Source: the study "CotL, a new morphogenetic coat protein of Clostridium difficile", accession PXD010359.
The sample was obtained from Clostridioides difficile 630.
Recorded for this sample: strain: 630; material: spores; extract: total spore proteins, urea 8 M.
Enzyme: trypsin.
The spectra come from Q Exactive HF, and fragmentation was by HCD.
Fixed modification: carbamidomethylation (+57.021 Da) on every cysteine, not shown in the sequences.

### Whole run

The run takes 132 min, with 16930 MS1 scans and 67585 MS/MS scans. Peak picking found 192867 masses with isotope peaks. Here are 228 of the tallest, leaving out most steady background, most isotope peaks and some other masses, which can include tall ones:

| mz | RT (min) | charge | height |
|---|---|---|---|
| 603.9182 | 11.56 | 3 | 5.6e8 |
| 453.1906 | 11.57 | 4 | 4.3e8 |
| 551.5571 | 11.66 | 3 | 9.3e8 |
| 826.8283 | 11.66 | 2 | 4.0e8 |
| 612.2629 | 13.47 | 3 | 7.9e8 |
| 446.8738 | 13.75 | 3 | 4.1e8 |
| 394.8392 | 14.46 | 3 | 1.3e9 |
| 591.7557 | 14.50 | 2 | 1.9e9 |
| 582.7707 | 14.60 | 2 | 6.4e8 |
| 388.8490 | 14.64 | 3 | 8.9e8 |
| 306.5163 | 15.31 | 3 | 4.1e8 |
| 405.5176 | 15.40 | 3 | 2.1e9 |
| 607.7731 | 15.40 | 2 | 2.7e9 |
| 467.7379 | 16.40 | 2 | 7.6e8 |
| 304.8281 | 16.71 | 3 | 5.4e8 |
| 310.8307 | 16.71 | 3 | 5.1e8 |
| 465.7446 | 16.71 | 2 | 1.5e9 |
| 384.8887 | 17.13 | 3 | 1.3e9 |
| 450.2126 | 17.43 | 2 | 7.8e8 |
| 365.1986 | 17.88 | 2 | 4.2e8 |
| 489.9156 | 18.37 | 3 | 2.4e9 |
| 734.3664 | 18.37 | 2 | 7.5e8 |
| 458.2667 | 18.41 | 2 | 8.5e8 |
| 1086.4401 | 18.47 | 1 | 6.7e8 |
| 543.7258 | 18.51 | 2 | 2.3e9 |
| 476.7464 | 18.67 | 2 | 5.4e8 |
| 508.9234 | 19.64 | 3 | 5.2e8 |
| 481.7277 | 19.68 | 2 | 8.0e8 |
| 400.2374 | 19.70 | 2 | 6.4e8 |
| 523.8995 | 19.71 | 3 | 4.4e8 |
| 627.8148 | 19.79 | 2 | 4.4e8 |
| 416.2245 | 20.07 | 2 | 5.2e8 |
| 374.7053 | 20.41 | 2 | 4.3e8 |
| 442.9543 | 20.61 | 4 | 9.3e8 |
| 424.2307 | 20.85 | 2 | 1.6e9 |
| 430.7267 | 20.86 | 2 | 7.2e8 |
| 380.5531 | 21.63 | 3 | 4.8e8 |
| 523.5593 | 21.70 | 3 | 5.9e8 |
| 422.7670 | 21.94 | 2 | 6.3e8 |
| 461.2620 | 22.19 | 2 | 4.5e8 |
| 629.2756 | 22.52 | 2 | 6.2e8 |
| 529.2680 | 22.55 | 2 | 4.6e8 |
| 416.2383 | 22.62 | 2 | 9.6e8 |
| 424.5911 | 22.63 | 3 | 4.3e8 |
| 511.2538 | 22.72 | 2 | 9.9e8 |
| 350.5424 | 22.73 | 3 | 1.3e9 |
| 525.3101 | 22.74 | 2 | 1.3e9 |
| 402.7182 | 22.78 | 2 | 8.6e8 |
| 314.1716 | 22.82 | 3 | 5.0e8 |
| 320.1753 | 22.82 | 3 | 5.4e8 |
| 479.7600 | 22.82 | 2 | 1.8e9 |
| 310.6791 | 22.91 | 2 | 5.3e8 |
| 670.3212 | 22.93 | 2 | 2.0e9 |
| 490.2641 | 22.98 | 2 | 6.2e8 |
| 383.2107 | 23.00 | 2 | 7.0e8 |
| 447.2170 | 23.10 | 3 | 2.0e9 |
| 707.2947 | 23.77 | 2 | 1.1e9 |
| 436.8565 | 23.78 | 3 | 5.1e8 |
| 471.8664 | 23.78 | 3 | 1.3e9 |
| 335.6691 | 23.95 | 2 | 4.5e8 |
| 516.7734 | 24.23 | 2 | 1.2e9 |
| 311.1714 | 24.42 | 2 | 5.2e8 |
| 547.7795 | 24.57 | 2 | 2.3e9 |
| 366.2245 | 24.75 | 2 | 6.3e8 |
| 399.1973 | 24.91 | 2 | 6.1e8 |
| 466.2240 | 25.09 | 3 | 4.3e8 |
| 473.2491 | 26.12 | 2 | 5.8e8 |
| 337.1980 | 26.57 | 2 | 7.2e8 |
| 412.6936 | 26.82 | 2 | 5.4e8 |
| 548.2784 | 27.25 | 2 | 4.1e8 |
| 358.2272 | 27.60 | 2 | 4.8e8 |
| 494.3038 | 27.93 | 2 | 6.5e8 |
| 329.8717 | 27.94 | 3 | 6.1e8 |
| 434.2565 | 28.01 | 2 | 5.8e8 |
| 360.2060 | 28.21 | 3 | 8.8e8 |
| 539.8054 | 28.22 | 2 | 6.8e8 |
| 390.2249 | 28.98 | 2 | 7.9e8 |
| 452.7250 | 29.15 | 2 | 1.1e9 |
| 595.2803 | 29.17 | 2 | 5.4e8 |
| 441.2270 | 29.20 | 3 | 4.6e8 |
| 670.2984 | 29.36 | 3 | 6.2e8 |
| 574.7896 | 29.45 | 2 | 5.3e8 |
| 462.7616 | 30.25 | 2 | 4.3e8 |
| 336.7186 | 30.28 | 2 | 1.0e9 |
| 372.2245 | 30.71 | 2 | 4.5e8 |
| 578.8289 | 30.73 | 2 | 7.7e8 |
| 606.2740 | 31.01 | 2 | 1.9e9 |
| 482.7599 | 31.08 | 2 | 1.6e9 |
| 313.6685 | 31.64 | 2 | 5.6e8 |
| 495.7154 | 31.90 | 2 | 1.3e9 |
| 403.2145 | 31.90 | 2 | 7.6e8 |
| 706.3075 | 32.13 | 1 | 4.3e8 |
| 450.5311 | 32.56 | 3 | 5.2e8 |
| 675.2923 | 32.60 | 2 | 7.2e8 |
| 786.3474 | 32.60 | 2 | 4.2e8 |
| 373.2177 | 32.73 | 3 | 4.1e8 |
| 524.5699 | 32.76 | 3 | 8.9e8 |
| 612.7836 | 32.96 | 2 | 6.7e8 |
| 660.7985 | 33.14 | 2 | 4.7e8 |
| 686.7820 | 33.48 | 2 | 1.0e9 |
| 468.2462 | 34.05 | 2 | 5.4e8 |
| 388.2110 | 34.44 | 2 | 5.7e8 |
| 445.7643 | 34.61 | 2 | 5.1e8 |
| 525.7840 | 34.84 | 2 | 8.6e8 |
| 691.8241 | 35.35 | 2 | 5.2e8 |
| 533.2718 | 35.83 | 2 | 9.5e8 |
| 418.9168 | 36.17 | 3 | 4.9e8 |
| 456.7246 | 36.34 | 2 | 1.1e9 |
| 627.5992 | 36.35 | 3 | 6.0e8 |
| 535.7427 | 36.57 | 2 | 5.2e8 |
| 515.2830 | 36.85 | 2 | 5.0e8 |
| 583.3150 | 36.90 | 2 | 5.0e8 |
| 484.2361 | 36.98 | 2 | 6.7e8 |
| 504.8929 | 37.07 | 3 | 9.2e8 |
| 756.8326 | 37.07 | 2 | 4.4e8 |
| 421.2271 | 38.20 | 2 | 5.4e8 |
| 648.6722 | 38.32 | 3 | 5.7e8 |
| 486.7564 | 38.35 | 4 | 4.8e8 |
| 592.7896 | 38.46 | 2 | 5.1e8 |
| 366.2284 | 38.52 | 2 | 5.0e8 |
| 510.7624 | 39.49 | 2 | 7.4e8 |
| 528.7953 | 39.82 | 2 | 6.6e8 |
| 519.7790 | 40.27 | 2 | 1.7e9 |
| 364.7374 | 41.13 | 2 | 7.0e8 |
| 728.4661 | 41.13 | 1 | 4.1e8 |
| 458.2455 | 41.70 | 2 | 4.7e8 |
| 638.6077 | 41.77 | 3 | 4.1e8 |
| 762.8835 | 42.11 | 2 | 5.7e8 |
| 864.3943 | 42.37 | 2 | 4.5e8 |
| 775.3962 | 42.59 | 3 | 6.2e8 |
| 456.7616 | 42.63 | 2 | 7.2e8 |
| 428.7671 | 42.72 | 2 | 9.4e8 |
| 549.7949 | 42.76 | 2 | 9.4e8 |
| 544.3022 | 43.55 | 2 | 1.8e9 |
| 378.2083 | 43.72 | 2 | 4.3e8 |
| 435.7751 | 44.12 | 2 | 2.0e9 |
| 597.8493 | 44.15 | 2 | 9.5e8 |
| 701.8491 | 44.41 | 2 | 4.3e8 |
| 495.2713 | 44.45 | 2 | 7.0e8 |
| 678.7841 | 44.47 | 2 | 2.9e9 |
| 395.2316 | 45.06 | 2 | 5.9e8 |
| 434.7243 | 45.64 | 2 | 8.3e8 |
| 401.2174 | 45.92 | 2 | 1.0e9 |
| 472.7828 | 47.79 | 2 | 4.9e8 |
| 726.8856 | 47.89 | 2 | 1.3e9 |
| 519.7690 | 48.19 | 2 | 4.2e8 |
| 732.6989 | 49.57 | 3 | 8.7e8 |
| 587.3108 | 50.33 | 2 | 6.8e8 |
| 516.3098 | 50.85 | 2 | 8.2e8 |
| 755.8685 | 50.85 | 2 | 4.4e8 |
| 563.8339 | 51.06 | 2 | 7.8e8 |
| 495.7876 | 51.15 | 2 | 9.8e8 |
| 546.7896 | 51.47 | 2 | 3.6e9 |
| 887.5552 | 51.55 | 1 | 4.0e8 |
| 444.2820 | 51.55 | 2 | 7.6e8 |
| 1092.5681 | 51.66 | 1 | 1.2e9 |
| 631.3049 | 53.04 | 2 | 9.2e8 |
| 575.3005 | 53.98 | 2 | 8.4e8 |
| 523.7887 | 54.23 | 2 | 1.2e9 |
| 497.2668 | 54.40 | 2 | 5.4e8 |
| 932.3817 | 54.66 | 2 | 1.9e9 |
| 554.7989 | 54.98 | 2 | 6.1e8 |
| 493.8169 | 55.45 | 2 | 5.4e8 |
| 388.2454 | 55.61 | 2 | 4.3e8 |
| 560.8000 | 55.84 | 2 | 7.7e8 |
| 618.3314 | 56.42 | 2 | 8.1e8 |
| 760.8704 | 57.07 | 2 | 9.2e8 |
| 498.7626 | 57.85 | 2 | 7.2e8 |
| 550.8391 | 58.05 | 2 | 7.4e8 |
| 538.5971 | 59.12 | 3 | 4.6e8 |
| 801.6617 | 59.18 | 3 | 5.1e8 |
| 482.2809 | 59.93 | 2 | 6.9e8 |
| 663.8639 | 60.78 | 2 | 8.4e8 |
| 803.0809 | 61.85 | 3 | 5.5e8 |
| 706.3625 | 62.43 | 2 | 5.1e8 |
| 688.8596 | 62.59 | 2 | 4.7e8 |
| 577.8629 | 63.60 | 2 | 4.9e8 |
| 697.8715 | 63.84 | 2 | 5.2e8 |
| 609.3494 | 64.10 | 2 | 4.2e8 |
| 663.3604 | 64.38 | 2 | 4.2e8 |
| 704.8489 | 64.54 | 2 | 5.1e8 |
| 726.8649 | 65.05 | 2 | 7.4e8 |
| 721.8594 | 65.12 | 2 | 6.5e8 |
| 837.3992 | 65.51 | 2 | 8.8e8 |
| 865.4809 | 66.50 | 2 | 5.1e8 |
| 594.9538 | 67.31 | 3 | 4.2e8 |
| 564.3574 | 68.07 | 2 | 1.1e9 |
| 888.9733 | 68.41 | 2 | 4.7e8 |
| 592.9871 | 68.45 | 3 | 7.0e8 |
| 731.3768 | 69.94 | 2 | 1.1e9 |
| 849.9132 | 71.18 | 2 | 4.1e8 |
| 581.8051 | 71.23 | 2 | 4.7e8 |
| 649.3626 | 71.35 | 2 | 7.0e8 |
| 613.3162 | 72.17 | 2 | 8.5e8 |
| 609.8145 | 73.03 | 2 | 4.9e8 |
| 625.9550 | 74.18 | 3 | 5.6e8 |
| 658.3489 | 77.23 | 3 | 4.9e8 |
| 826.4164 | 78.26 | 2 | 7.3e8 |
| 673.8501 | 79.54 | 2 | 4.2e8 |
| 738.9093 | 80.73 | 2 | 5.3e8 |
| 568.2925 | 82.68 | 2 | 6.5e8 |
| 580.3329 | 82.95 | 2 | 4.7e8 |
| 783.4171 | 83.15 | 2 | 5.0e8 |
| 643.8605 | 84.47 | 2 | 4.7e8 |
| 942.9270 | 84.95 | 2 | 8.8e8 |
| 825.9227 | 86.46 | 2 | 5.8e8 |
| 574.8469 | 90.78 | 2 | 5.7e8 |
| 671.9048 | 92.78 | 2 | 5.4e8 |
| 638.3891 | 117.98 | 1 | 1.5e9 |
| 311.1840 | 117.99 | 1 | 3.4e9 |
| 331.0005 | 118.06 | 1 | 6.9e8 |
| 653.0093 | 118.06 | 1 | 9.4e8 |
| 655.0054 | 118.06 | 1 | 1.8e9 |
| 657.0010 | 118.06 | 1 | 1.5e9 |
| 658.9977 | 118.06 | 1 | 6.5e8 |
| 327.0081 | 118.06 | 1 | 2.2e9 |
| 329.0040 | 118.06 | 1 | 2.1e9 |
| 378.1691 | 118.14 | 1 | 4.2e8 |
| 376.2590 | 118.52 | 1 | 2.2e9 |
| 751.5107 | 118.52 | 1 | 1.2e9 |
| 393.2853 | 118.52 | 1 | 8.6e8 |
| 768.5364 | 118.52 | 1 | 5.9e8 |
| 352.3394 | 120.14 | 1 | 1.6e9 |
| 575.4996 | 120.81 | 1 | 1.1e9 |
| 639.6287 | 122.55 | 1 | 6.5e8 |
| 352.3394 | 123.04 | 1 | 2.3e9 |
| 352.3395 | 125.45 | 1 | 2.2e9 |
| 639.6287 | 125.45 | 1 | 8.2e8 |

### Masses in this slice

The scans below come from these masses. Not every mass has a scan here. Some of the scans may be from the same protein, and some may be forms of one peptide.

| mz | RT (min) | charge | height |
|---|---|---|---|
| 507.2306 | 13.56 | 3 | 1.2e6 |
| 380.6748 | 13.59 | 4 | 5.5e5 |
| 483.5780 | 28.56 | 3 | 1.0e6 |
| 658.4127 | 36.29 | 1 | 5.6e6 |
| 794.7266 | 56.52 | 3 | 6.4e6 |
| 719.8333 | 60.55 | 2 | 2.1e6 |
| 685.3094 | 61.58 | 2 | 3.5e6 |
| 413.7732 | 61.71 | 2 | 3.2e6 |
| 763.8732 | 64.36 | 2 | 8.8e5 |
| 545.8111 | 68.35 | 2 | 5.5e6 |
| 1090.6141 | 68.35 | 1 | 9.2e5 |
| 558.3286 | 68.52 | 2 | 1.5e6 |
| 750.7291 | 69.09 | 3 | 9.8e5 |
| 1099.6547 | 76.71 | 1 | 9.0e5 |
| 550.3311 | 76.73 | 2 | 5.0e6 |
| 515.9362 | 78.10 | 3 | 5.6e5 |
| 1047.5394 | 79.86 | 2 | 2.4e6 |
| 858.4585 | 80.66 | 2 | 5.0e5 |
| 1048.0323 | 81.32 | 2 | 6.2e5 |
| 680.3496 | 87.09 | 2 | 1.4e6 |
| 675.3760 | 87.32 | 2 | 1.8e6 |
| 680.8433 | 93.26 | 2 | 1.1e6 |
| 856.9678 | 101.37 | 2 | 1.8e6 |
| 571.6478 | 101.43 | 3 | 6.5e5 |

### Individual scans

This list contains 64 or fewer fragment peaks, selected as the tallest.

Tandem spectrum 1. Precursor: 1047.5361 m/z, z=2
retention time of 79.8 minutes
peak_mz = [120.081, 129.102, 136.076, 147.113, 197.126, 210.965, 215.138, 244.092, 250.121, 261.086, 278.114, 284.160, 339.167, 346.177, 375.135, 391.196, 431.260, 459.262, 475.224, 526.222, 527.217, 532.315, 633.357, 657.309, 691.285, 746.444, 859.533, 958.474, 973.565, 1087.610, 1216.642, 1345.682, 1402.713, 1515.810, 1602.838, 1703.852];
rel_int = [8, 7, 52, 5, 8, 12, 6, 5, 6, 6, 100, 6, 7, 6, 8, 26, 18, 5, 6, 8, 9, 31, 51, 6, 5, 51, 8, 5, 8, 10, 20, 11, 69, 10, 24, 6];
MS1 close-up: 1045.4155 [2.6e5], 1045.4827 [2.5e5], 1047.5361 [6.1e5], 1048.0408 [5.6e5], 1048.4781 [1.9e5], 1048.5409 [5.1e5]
Matched peaks: 147.113: y1 +K | 431.260: y4 +GNL | 532.315: y5 +T | 633.357: y6 +T | 746.444: y7 +L | 859.533: y8 +I | 973.565: y9 +N | 1087.610: y10 +N | 1216.642: y11 +E | 1345.682: y12 +E | 1402.713: y13 +G | 1515.810: y14 +L | 1602.838: y15 +S | 1703.852: y16 +T | 278.114: b2 +YN | 391.196: b3 +L | 129.102: y1-18 | 261.086: b2-17 | 475.224: b4-17 | 250.121: a2 | 197.126: internal LT-18 | 215.138: internal LT | 244.092: internal EN | 136.076: Y immonium
Sequence: YNLTSLGEENNILTTGNLK - very strong

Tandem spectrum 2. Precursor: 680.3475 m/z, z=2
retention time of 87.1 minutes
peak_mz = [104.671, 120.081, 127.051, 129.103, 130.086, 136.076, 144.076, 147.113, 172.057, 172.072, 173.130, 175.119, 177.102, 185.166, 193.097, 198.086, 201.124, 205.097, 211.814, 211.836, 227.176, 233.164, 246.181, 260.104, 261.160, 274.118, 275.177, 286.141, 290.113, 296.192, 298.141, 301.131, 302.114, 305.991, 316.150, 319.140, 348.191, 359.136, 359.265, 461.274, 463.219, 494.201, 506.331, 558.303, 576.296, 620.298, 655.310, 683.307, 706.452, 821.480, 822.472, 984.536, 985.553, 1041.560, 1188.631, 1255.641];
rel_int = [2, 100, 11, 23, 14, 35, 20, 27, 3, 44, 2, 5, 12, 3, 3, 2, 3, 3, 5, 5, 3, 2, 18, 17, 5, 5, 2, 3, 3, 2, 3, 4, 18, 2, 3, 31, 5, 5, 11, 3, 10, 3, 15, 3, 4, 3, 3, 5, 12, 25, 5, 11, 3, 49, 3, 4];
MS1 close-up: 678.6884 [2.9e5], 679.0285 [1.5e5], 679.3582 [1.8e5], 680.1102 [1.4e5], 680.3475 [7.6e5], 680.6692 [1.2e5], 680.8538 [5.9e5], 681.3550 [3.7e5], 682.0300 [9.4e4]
Matched peaks: 147.113: y1 +K | 246.181: y2 +V | 359.265: y3 +I | 506.331: y4 +F | 706.452: y6 +SL | 821.480: y7 +D | 984.536: y8 +Y | 1041.560: y9 +G | 1188.631: y10 +F | 172.072: b2 +NG | 319.140: b3 +F | 129.103: y1-18 | 130.086: y1-17 | 301.131: b3-18 | 302.114: b3-17 | 359.136: b4-17 | 144.076: a2 | 173.130: internal SL-28 | 177.102: internal GF-28 | 201.124: internal SL | 205.097: internal GF | 233.164: internal LF-28 | 261.160: internal LF | 298.141: internal DSL-18 | 316.150: internal DSL | 348.191: internal SLF | 461.274: internal SLFI | 463.219: internal DSLF | 120.081: F immonium | 136.076: Y immonium
Sequence: NGFGYDSLFIVK - very strong

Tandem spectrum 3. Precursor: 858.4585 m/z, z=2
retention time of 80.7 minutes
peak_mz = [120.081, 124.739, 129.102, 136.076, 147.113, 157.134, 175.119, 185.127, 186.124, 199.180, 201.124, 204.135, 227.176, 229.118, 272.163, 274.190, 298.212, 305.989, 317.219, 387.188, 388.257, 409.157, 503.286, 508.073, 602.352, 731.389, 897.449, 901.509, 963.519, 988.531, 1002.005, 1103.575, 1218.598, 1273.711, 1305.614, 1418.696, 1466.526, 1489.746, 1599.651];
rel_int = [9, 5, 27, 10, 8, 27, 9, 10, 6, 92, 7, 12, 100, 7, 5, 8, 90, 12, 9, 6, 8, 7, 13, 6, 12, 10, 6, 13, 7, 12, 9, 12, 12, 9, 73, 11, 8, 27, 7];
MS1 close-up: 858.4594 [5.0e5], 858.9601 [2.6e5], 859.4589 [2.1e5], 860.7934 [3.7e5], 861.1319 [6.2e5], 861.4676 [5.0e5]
Matched peaks: 147.113: y1 +K | 204.135: y2 +G | 317.219: y3 +L | 388.257: y4 +A | 503.286: y5 +D | 602.352: y6 +V | 731.389: y7 +E | 901.509: y9 +GL | 988.531: y10 +S | 1103.575: y11 +D | 1218.598: y12 +D | 1305.614: y13 +S | 1418.696: y14 +I | 1489.746: y15 +A | 227.176: b2 +LI | 298.212: b3 +A | 129.102: y1-18 | 186.124: y2-18 | 199.180: a2 | 157.134: internal IA-28 | 185.127: internal IA | 201.124: internal IS | 229.118: internal EV | 272.163: internal AIS | 387.188: internal AISD
Sequence: LIAISDDSGLEVDALGK - very strong

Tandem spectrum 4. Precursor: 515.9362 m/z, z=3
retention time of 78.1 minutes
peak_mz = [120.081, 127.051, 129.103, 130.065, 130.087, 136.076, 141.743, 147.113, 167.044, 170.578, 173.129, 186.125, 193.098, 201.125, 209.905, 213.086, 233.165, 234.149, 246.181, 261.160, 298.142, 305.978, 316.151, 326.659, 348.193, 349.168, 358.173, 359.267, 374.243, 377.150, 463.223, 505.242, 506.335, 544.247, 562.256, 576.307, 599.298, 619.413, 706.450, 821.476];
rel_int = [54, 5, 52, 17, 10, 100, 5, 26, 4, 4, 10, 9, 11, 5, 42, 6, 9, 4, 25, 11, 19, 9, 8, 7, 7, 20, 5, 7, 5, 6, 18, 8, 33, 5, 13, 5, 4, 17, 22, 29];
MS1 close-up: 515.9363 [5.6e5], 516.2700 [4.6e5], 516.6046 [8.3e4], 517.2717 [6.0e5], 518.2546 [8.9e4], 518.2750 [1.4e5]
Relative to scan 2, the neutral mass is about 186.11 Da heavier. Recurring here: that scan's y1, y2, y3, y4, y6 and y7. Shifted by that mass: scan 2's b2 to 358.173 (b4 here), b3 to 505.242 (b5 here).
Matched peaks: 147.113: y1 +K | 246.181: y2 +V | 359.267: y3 +I | 506.335: y4 +F | 619.413: y5 +L | 706.450: y6 +S | 821.476: y7 +D | 186.125: b2 +GK | 358.173: b4 +N(deam)G | 505.242: b5 +F | 562.256: b6 +G | 129.103: y1-18 | 130.087: y1-17 | 544.247: b6-18 | 173.129: internal SL-28 | 201.125: internal SL | 233.165: internal LF-28 | 261.160: internal LF | 298.142: internal DSL-18 | 316.151: internal DSL | 348.193: internal SLF | 374.243: internal LFI | 463.223: internal DSLF | 120.081: F immonium | 136.076: Y immonium
Sequence: GKN(deam)GFGYDSLFIVK - strong

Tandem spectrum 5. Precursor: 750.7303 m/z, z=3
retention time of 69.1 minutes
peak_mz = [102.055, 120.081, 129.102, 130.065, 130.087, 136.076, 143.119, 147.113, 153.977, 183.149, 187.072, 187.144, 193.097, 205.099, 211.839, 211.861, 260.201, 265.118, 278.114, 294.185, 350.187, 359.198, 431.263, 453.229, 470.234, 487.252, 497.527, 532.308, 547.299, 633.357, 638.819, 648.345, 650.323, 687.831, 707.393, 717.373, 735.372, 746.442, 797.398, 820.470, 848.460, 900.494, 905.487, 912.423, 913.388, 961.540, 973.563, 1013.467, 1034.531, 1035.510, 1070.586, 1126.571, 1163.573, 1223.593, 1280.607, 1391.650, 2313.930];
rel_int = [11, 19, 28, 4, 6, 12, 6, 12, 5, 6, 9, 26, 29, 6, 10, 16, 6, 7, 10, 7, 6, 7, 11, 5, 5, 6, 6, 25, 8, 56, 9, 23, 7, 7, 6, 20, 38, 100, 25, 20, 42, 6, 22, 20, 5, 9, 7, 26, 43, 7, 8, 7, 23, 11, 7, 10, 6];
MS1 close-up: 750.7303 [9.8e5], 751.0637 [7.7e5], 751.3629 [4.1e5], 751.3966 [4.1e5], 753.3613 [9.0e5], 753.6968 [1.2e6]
Relative to scan 1, this peptide measures about 156.11 Da heavier. The peaks in common include that scan's y1, y4, y5, y6, y7 and y9. Shifted by that mass: scan 1's b3 to 547.299 (b4 here).
Matched peaks: 147.113: y1 +K | 260.201: y2 +L | 431.263: y4 +GN | 532.308: y5 +T | 633.357: y6 +T | 746.442: y7 +L | 973.563: y9 +NI | 547.299: b4 | 648.345: b5 +T | 735.372: b6 +S | 848.460: b7 +L | 905.487: b8 +G | 1034.531: b9 +E | 1163.573: b10 +E | 1391.650: b12 +NN | 129.102: y1-18 | 130.087: y1-17 | 1070.586: y10-17 | 717.373: b6-18 | 687.831: b12-17^2 | 820.470: a7 | 187.072: internal GE | 278.114: internal YN | 102.055: E immonium | 136.076: Y immonium
Sequence: RYNLTSLGEENNILTTGNLK - very strong

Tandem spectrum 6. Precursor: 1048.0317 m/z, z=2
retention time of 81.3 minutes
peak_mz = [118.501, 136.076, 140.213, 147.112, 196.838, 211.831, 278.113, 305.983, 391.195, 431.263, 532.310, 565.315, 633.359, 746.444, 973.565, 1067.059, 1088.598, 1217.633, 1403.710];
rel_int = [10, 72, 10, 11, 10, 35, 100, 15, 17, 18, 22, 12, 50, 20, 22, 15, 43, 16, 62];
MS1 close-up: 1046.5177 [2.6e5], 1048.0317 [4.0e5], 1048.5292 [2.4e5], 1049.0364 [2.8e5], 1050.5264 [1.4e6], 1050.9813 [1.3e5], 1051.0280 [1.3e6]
Compared with scan 1, this peptide measures about 0.99 Da heavier. Recurring here: that scan's b2, b3, y1, y4, y5, y6, y7 and y9. Moved by the same mass: scan 1's y10 to 1088.598, y11 to 1217.633, y13 to 1403.710.
Matched peaks: 147.112: y1 +K | 431.263: y4 +GNL | 532.310: y5 +T | 633.359: y6 +T | 746.444: y7 +L | 973.565: y9 +NI | 1088.598: y10 +N(deam) | 1217.633: y11 +E | 1403.710: y13 +GE | 278.113: b2 +YN | 391.195: b3 +L | 136.076: Y immonium
Sequence: YNLTSLGEEN(deam)NILTTGNLK - strong / YNLTSLGEENN(deam)ILTTGNLK - very weak

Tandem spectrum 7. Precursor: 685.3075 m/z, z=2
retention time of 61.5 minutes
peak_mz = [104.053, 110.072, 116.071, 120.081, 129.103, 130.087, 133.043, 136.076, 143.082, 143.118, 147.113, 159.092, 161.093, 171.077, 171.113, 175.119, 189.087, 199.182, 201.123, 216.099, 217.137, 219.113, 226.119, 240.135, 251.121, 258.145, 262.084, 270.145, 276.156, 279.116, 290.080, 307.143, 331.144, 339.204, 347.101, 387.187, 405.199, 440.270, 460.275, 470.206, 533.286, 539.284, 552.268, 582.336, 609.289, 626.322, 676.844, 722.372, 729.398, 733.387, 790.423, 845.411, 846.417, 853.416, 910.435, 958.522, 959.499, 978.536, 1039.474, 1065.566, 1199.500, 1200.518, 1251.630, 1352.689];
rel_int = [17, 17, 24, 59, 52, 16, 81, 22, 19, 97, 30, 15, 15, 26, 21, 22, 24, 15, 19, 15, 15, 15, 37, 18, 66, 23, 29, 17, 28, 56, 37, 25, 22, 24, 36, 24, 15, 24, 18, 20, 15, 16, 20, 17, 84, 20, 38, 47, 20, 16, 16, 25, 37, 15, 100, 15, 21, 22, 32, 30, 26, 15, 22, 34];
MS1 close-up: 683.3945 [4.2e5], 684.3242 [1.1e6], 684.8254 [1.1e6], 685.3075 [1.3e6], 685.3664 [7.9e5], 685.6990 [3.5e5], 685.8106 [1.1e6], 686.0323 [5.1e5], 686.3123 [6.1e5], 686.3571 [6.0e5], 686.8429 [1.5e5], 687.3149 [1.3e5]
Matched peaks: 147.113: y1 +K | 276.156: y2 +E | 405.199: y3 +E | 552.268: y4 +F | 609.289: y5 +G | 722.372: y6 +I | 853.416: y7 +M | 910.435: y8 +G | 1039.474: y9 +E | 1199.500: y10 +C | 171.113: b2 +GI | 331.144: b3 +C | 129.103: y1-18 | 130.087: y1-17 | 258.145: y2-18 | 387.187: y3-18 | 143.118: a2 | 347.101: internal CEG | 104.053: M immonium | 120.081: F immonium | 133.043: C(cam) immonium
Sequence: GICEGMIGFEEK - very strong

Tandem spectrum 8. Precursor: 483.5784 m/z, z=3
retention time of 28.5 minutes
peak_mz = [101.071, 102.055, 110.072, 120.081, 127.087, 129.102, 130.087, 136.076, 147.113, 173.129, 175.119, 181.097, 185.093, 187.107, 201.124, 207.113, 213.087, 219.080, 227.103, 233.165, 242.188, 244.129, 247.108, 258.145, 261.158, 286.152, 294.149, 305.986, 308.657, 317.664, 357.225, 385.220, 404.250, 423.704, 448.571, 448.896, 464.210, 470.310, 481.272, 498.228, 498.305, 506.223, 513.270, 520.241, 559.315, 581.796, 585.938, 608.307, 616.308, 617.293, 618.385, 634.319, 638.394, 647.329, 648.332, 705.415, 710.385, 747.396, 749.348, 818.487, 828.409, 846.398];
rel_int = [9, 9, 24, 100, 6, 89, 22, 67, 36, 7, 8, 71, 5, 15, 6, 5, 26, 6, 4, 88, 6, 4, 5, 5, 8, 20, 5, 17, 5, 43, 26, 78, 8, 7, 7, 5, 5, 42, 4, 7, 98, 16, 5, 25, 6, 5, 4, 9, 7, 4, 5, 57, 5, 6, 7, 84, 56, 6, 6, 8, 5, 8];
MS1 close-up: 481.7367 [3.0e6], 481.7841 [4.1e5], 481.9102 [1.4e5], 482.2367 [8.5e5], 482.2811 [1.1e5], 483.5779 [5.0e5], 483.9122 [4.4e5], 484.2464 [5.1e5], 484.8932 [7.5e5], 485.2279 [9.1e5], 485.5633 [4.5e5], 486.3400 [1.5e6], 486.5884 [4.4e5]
Matched peaks: nothing assigned
Sequence: not identified

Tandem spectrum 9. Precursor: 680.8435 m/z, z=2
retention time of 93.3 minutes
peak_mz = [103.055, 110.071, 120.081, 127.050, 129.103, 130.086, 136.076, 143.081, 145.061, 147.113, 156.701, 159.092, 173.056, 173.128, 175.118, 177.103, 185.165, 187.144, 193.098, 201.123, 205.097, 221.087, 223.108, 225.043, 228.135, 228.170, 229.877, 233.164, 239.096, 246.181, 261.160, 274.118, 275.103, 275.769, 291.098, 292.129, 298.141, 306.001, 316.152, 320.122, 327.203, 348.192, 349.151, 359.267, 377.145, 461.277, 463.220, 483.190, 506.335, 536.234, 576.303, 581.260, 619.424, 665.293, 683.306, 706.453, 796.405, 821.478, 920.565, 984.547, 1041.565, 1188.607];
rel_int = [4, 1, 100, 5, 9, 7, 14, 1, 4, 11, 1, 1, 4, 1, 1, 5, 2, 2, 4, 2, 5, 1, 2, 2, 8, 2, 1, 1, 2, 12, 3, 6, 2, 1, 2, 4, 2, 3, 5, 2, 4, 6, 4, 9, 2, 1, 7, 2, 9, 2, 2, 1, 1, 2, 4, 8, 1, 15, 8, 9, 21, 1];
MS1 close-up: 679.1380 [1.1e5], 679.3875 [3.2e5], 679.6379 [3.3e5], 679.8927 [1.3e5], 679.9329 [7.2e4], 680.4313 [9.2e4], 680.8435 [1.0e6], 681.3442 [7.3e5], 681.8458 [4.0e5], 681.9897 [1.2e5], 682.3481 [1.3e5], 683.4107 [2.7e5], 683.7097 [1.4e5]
Against scan 2, this peptide measures about 0.99 Da heavier. Recurring here: that scan's y1, y2, y3, y4, y6, y7, y8 and y9.
Matched peaks: 147.113: y1 +K | 246.181: y2 +V | 359.267: y3 +I | 506.335: y4 +F | 619.424: y5 +L | 706.453: y6 +S | 821.478: y7 +D | 984.547: y8 +Y | 1041.565: y9 +G | 173.056: b2 +N(deam)G | 320.122: b3 +F | 377.145: b4 +G | 129.103: y1-18 | 130.086: y1-17 | 228.170: y2-18 | 145.061: a2 | 292.129: a3 | 349.151: a4 | 173.128: internal SL-28 | 177.103: internal GF-28 | 201.123: internal SL | 205.097: internal GF | 233.164: internal LF-28 | 261.160: internal LF | 298.141: internal DSL-18 | 316.152: internal DSL | 348.192: internal SLF | 461.277: internal SLFI | 463.220: internal DSLF | 483.190: internal FGYD | 120.081: F immonium | 136.076: Y immonium
Sequence: N(deam)GFGYDSLFIVK - very strong

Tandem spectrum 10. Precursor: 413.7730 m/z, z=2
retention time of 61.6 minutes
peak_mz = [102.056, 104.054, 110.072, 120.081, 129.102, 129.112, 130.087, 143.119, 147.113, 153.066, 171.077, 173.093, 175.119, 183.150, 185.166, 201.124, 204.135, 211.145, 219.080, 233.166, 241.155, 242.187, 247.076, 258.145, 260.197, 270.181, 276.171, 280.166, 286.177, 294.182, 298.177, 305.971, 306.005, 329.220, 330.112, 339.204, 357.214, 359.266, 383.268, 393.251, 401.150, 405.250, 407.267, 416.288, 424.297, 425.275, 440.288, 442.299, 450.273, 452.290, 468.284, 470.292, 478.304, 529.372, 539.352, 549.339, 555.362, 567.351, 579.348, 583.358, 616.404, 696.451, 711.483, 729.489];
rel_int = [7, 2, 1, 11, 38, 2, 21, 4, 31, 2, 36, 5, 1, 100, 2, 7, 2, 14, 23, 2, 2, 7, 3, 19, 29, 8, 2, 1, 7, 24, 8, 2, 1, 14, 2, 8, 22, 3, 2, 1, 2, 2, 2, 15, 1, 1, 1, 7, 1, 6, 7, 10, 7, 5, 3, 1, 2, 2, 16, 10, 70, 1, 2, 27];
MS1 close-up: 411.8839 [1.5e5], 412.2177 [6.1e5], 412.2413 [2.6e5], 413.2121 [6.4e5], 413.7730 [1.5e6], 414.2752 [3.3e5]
Matched peaks: 147.113: y1 +K | 260.197: y2 +I | 359.266: y3 +V | 468.284: b4 | 567.351: b5 +V | 129.102: y1-18 | 130.087: y1-17 | 242.187: y2-18 | 450.273: b4-18 | 549.339: b5-18 | 102.056: a1 | 440.288: a4 | 539.352: a5
Sequence: ELPKVIK - weak

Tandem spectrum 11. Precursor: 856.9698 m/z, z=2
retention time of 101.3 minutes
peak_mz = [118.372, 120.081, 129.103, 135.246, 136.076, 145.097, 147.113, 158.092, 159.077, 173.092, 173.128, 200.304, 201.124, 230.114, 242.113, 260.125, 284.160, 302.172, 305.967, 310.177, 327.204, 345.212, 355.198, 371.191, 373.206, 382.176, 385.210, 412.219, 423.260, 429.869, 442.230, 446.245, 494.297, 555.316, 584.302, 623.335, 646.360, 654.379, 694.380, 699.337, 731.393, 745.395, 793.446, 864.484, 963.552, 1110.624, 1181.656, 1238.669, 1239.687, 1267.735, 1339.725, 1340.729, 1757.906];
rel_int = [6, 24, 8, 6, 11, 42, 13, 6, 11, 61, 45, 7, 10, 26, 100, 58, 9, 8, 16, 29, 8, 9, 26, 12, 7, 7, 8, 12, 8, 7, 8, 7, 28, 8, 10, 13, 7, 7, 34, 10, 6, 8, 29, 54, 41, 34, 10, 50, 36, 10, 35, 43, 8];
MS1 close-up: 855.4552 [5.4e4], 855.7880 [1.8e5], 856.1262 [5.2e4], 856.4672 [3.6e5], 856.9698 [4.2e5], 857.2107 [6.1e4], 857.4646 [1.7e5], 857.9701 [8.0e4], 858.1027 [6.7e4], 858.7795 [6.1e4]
Matched peaks: 147.113: y1 +K | 310.177: y2 +Y | 423.260: y3 +I | 494.297: y4 +A | 623.335: y5 +E | 694.380: y6 +A | 793.446: y7 +V | 864.484: y8 +A | 963.552: y9 +V | 1110.624: y10 +F | 1181.656: y11 +A | 1238.669: y12 +G | 1339.725: y13 +T | 173.092: b2 +TA | 260.125: b3 +S | 373.206: b4 +I | 129.103: y1-18 | 242.113: b3-18 | 355.198: b4-18 | 584.302: b7-18 | 145.097: a2 | 345.212: a4 | 159.077: internal AS | 173.128: internal SI-28 | 201.124: internal SI | 230.114: internal TGA | 284.160: internal SIT-18 | 302.172: internal SIT | 371.191: internal AVAE | 385.210: internal AEAI | 120.081: F immonium | 136.076: Y immonium | 1340.729: y13 M+1
Sequence: TASITGAFVAVAEAIYK isolated at M+1 - very strong

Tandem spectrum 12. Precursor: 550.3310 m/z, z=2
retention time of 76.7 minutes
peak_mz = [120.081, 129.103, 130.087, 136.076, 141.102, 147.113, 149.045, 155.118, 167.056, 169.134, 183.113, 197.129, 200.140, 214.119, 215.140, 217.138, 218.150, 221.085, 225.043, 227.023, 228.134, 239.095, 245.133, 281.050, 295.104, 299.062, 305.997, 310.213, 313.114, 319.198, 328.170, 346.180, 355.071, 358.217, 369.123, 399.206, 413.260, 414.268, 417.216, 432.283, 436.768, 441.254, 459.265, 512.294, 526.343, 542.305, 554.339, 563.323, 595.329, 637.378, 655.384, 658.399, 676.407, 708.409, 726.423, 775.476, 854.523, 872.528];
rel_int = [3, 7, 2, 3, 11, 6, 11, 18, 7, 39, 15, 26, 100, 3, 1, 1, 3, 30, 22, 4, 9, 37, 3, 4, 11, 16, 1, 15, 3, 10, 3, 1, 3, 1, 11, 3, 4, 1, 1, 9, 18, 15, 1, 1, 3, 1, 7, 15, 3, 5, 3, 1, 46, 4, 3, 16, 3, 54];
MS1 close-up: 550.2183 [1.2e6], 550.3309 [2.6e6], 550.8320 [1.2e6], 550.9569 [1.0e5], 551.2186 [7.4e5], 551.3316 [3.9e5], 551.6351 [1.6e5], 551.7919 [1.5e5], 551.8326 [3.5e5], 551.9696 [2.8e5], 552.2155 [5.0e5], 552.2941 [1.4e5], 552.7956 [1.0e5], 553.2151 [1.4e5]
Matched peaks: 147.113: y1 +K | 218.150: y2 +A | 319.198: y3 +T | 432.283: y4 +L | 563.323: y5 +M | 676.407: y6 +I | 775.476: y7 +V | 872.528: y8 +P | 436.768: y8^2 | 228.134: b2 +NI | 129.103: y1-18 | 130.087: y1-17 | 414.268: y4-18 | 658.399: y6-18 | 854.523: y8-18 | 200.140: a2 | 169.134: internal PV-28 | 197.129: internal PV | 215.140: internal LT | 217.138: internal IM-28 | 245.133: internal IM | 310.213: internal IPV | 328.170: internal MLT-18 | 346.180: internal MLT | 358.217: internal IML | 417.216: internal MLTA | 441.254: internal PVIM | 459.265: internal IMLT | 554.339: internal PVIML | 655.384: internal PVIMLT
Sequence: NIPVIMLTAK - very strong

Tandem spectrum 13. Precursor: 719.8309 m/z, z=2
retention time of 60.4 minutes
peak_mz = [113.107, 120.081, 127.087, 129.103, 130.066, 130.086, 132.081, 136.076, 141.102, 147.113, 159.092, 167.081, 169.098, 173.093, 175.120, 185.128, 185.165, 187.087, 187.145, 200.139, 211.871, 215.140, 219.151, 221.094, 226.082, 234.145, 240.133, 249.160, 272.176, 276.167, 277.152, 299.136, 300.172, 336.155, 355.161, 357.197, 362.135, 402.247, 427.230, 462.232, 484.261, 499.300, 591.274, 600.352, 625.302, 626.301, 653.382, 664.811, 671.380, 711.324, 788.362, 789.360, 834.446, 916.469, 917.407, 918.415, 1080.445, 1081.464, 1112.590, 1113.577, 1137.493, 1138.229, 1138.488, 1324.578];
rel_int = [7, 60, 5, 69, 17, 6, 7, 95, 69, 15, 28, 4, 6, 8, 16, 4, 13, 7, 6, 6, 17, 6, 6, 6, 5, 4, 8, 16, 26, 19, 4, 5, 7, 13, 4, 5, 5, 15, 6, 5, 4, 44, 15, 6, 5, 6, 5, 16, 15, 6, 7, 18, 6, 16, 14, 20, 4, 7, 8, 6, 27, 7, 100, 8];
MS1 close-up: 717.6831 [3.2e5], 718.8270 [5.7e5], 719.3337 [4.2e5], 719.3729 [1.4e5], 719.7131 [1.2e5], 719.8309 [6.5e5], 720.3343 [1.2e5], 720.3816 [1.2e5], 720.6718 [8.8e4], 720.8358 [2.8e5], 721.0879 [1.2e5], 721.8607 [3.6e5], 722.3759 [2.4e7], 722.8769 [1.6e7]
Matched peaks: 175.120: y1 +R | 276.167: y2 +T | 462.232: y4 +GE | 625.302: y5 +Y | 788.362: y6 +Y | 917.407: y7 +E | 1137.493: y9 +GY | 300.172: b2 +IW | 357.197: b3 +G | 272.176: a2 | 136.076: Y immonium | 159.092: W immonium | 626.301: y5 M+1 | 789.360: y6 M+1 | 918.415: y7 M+1 | 1138.488: y9 M+1
Sequence: IWGYEYYGETR isolated at M+2 - very strong

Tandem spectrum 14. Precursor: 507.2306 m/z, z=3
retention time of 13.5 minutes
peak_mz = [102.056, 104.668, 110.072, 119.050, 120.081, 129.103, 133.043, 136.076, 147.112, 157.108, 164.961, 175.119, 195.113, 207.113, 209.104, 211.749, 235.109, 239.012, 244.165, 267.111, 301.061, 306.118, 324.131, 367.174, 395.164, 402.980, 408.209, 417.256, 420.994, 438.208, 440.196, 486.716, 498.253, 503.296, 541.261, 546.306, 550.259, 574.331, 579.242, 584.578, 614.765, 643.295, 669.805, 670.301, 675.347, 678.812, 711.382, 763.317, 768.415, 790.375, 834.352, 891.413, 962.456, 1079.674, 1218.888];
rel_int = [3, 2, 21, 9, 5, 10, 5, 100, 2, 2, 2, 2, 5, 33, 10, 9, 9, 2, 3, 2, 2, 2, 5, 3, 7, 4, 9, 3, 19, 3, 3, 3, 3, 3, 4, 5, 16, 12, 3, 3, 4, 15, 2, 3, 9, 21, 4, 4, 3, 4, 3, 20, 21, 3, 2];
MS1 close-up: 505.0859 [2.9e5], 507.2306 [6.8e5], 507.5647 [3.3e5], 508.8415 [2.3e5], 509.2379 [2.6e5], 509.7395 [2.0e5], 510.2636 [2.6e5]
Matched peaks: 147.112: y1 +K | 417.256: y3 +NR | 546.306: y4 +E | 675.347: y5 +E | 790.375: y6 +D | 891.413: y7 +T | 962.456: y8 +A | 550.259: y9^2 +H | 643.295: y11^2 +GE | 678.812: y12^2 +A | 235.109: b2 +YA | 129.103: y1-18 | 541.261: y9-18^2 | 669.805: y12-18^2 | 670.301: y12-17^2 | 207.113: a2 | 209.104: internal HA | 267.111: internal EH | 306.118: internal GEH-18 | 324.131: internal GEH | 102.056: E immonium | 110.072: H immonium | 136.076: Y immonium
Sequence: YAGEHATDEENRK - very strong

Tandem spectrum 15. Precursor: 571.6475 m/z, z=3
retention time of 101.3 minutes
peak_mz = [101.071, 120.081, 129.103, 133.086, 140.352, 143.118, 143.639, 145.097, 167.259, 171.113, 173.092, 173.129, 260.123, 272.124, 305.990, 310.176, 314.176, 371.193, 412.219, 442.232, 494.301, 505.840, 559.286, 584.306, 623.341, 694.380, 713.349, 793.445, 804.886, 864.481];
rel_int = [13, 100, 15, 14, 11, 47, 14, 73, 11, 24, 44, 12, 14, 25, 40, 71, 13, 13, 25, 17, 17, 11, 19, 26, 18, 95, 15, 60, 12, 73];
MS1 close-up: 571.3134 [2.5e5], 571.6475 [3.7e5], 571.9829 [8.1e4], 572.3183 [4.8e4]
Matched peaks: 310.176: y2 +YK | 494.301: y4 +AI | 623.341: y5 +E | 694.380: y6 +A | 793.445: y7 +V | 864.481: y8 +A | 173.092: b2 +TA | 260.123: b3 +S | 129.103: y1-18 | 584.306: b7-18 | 145.097: a2 | 143.118: internal VA-28 | 171.113: internal VA | 272.124: internal AEA | 371.193: internal AVAE | 120.081: F immonium
Sequence: TASITGAFVAVAEAIYK isolated at M+1 - very strong

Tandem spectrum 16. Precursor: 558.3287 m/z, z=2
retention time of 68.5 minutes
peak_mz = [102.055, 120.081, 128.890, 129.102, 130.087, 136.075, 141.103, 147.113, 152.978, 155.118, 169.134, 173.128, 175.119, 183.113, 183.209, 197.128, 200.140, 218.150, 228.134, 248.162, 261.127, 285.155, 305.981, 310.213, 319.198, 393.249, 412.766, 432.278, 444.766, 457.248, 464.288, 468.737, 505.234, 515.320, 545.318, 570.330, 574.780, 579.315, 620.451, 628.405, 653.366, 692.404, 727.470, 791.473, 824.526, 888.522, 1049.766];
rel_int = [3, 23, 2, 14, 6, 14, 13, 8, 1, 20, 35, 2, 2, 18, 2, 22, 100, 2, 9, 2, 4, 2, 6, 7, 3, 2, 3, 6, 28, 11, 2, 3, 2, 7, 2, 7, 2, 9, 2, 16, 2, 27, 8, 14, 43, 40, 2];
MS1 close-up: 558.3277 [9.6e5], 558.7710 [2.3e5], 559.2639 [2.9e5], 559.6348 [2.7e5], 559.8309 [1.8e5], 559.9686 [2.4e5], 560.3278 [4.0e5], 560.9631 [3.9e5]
Against scan 12, this peptide measures about 16.00 Da heavier. Recurring here: scan 12's b2, y1, y2, y3 and y4. Moved by the same mass, divided by the ion's charge: that scan's y5 to 579.315, y6 to 692.404, y7 to 791.473, y8 to 888.522, y8^2 to 444.766.
Matched peaks: 147.113: y1 +K | 218.150: y2 +A | 319.198: y3 +T | 432.278: y4 +L | 579.315: y5 +M(ox) | 692.404: y6 +I | 791.473: y7 +V | 888.522: y8 +P | 444.766: y8^2 | 228.134: b2 +NI | 129.102: y1-18 | 130.087: y1-17 | 515.320: y5-64 | 628.405: y6-64 | 727.470: y7-64 | 824.526: y8-64 | 412.766: y8-64^2 | 200.140: a2 | 169.134: internal PV-28 | 197.128: internal PV | 261.127: internal IM(ox) | 310.213: internal IPV | 457.248: internal PVIM(ox) | 570.330: internal PVIM(ox)L
Sequence: NIPVIM(ox)LTAK - very strong

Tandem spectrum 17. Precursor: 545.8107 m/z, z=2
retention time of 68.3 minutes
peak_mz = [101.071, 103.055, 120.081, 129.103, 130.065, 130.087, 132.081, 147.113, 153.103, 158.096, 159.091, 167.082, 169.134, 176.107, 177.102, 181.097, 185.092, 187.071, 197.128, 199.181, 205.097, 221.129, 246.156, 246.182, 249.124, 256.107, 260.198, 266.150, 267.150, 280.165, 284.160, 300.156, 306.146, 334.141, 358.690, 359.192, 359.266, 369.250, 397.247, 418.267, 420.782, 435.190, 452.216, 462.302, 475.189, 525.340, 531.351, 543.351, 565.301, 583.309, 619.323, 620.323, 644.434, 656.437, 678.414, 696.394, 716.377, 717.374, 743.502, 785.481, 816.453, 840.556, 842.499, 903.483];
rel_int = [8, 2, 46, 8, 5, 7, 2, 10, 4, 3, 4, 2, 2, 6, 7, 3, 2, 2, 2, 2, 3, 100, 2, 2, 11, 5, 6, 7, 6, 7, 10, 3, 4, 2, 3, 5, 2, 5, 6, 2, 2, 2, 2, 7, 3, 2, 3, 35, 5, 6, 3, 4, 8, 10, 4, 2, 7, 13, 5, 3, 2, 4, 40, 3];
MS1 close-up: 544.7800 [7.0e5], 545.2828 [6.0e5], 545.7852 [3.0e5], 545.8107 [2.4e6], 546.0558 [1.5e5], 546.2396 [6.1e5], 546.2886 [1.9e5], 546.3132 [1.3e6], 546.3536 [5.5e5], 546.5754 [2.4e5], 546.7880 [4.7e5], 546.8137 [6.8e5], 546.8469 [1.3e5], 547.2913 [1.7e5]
Matched peaks: 147.113: y1 +K | 260.198: y2 +I | 359.266: y3 +V | 543.351: y5 +PS | 656.437: y6 +I | 785.481: y7 +E | 842.499: y8 +G | 249.124: b2 +TF | 306.146: b3 +G | 435.190: b4 +E | 129.103: y1-18 | 130.087: y1-17 | 525.340: y5-18 | 221.129: a2 | 167.082: internal PS-18 | 177.102: internal FG-28 | 185.092: internal PS | 187.071: internal GE | 205.097: internal FG | 266.150: internal PSV-18 | 284.160: internal PSV | 300.156: internal GEI | 334.141: internal FGE | 397.247: internal IPSV | 120.081: F immonium
Sequence: TFGEIPSVIK - very strong

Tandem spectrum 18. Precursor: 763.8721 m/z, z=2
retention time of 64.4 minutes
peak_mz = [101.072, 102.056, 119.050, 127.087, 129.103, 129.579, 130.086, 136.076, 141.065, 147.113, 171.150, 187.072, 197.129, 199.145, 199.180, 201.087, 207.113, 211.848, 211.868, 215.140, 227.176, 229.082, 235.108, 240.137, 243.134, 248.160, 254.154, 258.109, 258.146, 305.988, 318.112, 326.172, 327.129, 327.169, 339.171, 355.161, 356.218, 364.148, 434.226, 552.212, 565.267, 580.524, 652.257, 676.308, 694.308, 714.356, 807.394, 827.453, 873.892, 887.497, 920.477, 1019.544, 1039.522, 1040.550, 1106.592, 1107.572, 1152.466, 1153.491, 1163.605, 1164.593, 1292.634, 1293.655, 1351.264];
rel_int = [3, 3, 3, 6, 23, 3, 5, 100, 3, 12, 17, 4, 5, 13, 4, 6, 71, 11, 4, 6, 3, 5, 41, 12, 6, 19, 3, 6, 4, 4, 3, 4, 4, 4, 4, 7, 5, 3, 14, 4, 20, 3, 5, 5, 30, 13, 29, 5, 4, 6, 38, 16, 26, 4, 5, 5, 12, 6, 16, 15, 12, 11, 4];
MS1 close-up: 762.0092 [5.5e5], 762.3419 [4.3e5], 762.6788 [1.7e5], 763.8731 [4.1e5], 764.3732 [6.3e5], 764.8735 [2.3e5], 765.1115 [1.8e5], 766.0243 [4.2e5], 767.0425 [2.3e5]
Matched peaks: 147.113: y1 +K | 248.160: y2 +T | 434.226: y4 +GE | 565.267: y5 +M | 694.308: y6 +E | 807.394: y7 +I | 920.477: y8 +L | 1019.544: y9 +V | 1106.592: y10 +S | 1163.605: y11 +G | 1292.634: y12 +E | 235.108: b2 +YA | 364.148: b3 +E | 129.103: y1-18 | 130.086: y1-17 | 676.308: y6-18 | 207.113: a2 | 187.072: internal EG | 199.180: internal LI-28 | 201.087: internal AE | 215.140: internal IE-28 | 227.176: internal LI | 243.134: internal IE | 258.109: internal AEG | 318.112: internal EMG | 356.218: internal LIE | 102.056: E immonium | 136.076: Y immonium
Sequence: YAEGSVLIEMGETK - very strong

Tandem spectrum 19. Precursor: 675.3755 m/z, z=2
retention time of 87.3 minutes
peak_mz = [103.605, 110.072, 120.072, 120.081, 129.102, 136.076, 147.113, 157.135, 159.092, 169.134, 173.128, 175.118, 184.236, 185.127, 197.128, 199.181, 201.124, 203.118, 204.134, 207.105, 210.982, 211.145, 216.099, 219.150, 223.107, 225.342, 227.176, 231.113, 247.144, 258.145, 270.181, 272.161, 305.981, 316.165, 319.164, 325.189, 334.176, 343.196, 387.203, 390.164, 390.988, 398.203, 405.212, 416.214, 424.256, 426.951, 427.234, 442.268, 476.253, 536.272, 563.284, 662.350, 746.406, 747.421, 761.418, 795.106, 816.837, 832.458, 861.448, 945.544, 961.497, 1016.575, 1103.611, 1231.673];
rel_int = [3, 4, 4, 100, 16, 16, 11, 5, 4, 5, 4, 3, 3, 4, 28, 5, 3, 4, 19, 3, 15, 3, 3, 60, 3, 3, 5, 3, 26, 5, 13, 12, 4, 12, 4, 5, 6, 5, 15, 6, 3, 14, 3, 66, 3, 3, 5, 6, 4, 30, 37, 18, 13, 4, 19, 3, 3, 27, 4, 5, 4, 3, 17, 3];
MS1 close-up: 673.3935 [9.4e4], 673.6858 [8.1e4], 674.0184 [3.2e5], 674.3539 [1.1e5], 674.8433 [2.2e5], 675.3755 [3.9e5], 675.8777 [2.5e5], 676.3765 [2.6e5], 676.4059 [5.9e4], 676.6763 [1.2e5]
Matched peaks: 147.113: y1 +K | 204.134: y2 +G | 319.164: y3 +D | 416.214: y4 +P | 563.284: y5 +F | 662.350: y6 +V | 761.418: y7 +V | 832.458: y8 +A | 945.544: y9 +I | 1016.575: y10 +A | 1103.611: y11 +S | 247.144: b2 +FV | 334.176: b3 +S | 405.212: b4 +A | 129.102: y1-18 | 398.203: y4-18 | 316.165: b3-18 | 387.203: b4-18 | 219.150: a2 | 157.135: internal AI-28 | 185.127: internal AI | 258.145: internal VSA | 270.181: internal AVV | 272.161: internal SAI | 343.196: internal SAIA | 120.081: F immonium
Sequence: FVSAIAVVFPDGK - very strong

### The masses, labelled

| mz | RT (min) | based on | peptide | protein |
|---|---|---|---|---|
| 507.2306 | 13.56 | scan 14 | YAGEHATDEENRK | rph |
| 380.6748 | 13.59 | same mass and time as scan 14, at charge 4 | YAGEHATDEENRK | rph |
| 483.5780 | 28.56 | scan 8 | unassigned | - |
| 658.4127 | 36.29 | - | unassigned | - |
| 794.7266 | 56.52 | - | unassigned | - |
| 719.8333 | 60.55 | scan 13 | IWGYEYYGETR isolated at M+2 | Stage 0 sporulation protein A homolog (Q182X2) |
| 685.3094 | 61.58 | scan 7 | GICEGMIGFEEK | rph |
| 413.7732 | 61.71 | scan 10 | ELPKVIK (only a guess) | - |
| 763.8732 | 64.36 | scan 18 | YAEGSVLIEMGETK | rph |
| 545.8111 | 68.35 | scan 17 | TFGEIPSVIK | rph |
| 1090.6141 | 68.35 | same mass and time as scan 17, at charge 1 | TFGEIPSVIK | rph |
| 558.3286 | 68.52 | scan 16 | NIPVIM(ox)LTAK | Stage 0 sporulation protein A homolog (Q182X2) |
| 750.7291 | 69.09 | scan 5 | RYNLTSLGEENNILTTGNLK | Stage 0 sporulation protein A homolog (Q182X2) |
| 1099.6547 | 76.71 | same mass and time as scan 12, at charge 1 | NIPVIMLTAK | Stage 0 sporulation protein A homolog (Q182X2) |
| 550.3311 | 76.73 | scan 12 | NIPVIMLTAK | Stage 0 sporulation protein A homolog (Q182X2) |
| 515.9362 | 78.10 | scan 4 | GKN(deam)GFGYDSLFIVK | rph |
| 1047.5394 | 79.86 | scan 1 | YNLTSLGEENNILTTGNLK | Stage 0 sporulation protein A homolog (Q182X2) |
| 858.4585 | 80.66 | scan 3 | LIAISDDSGLEVDALGK | rph |
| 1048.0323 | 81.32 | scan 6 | YNLTSLGEEN(deam)NILTTGNLK (site uncertain) | Stage 0 sporulation protein A homolog (Q182X2) |
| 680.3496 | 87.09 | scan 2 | NGFGYDSLFIVK | rph |
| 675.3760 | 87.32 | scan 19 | FVSAIAVVFPDGK | rph |
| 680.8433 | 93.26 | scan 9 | N(deam)GFGYDSLFIVK | rph |
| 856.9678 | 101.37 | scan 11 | TASITGAFVAVAEAIYK isolated at M+1 | rph |
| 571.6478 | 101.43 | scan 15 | TASITGAFVAVAEAIYK isolated at M+1 | rph |

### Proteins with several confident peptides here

- Scans 1, 5, 6, 12, 13 and 16: 4 peptides of Stage 0 sporulation protein A homolog (CD630_26380, Q182X2). These scans cover residues 76-85, 122-141 and 186-196 of its 230 residues.
- Scans 2, 3, 4, 7, 9, 11, 14, 15, 17, 18 and 19: 9 peptides of Multifunctional fusion protein (rph, Q180F2). These scans cover residues 24-37, 128-144, 314-330, 339-351, 369-381, 387-412 and 417-426 of its 449 residues.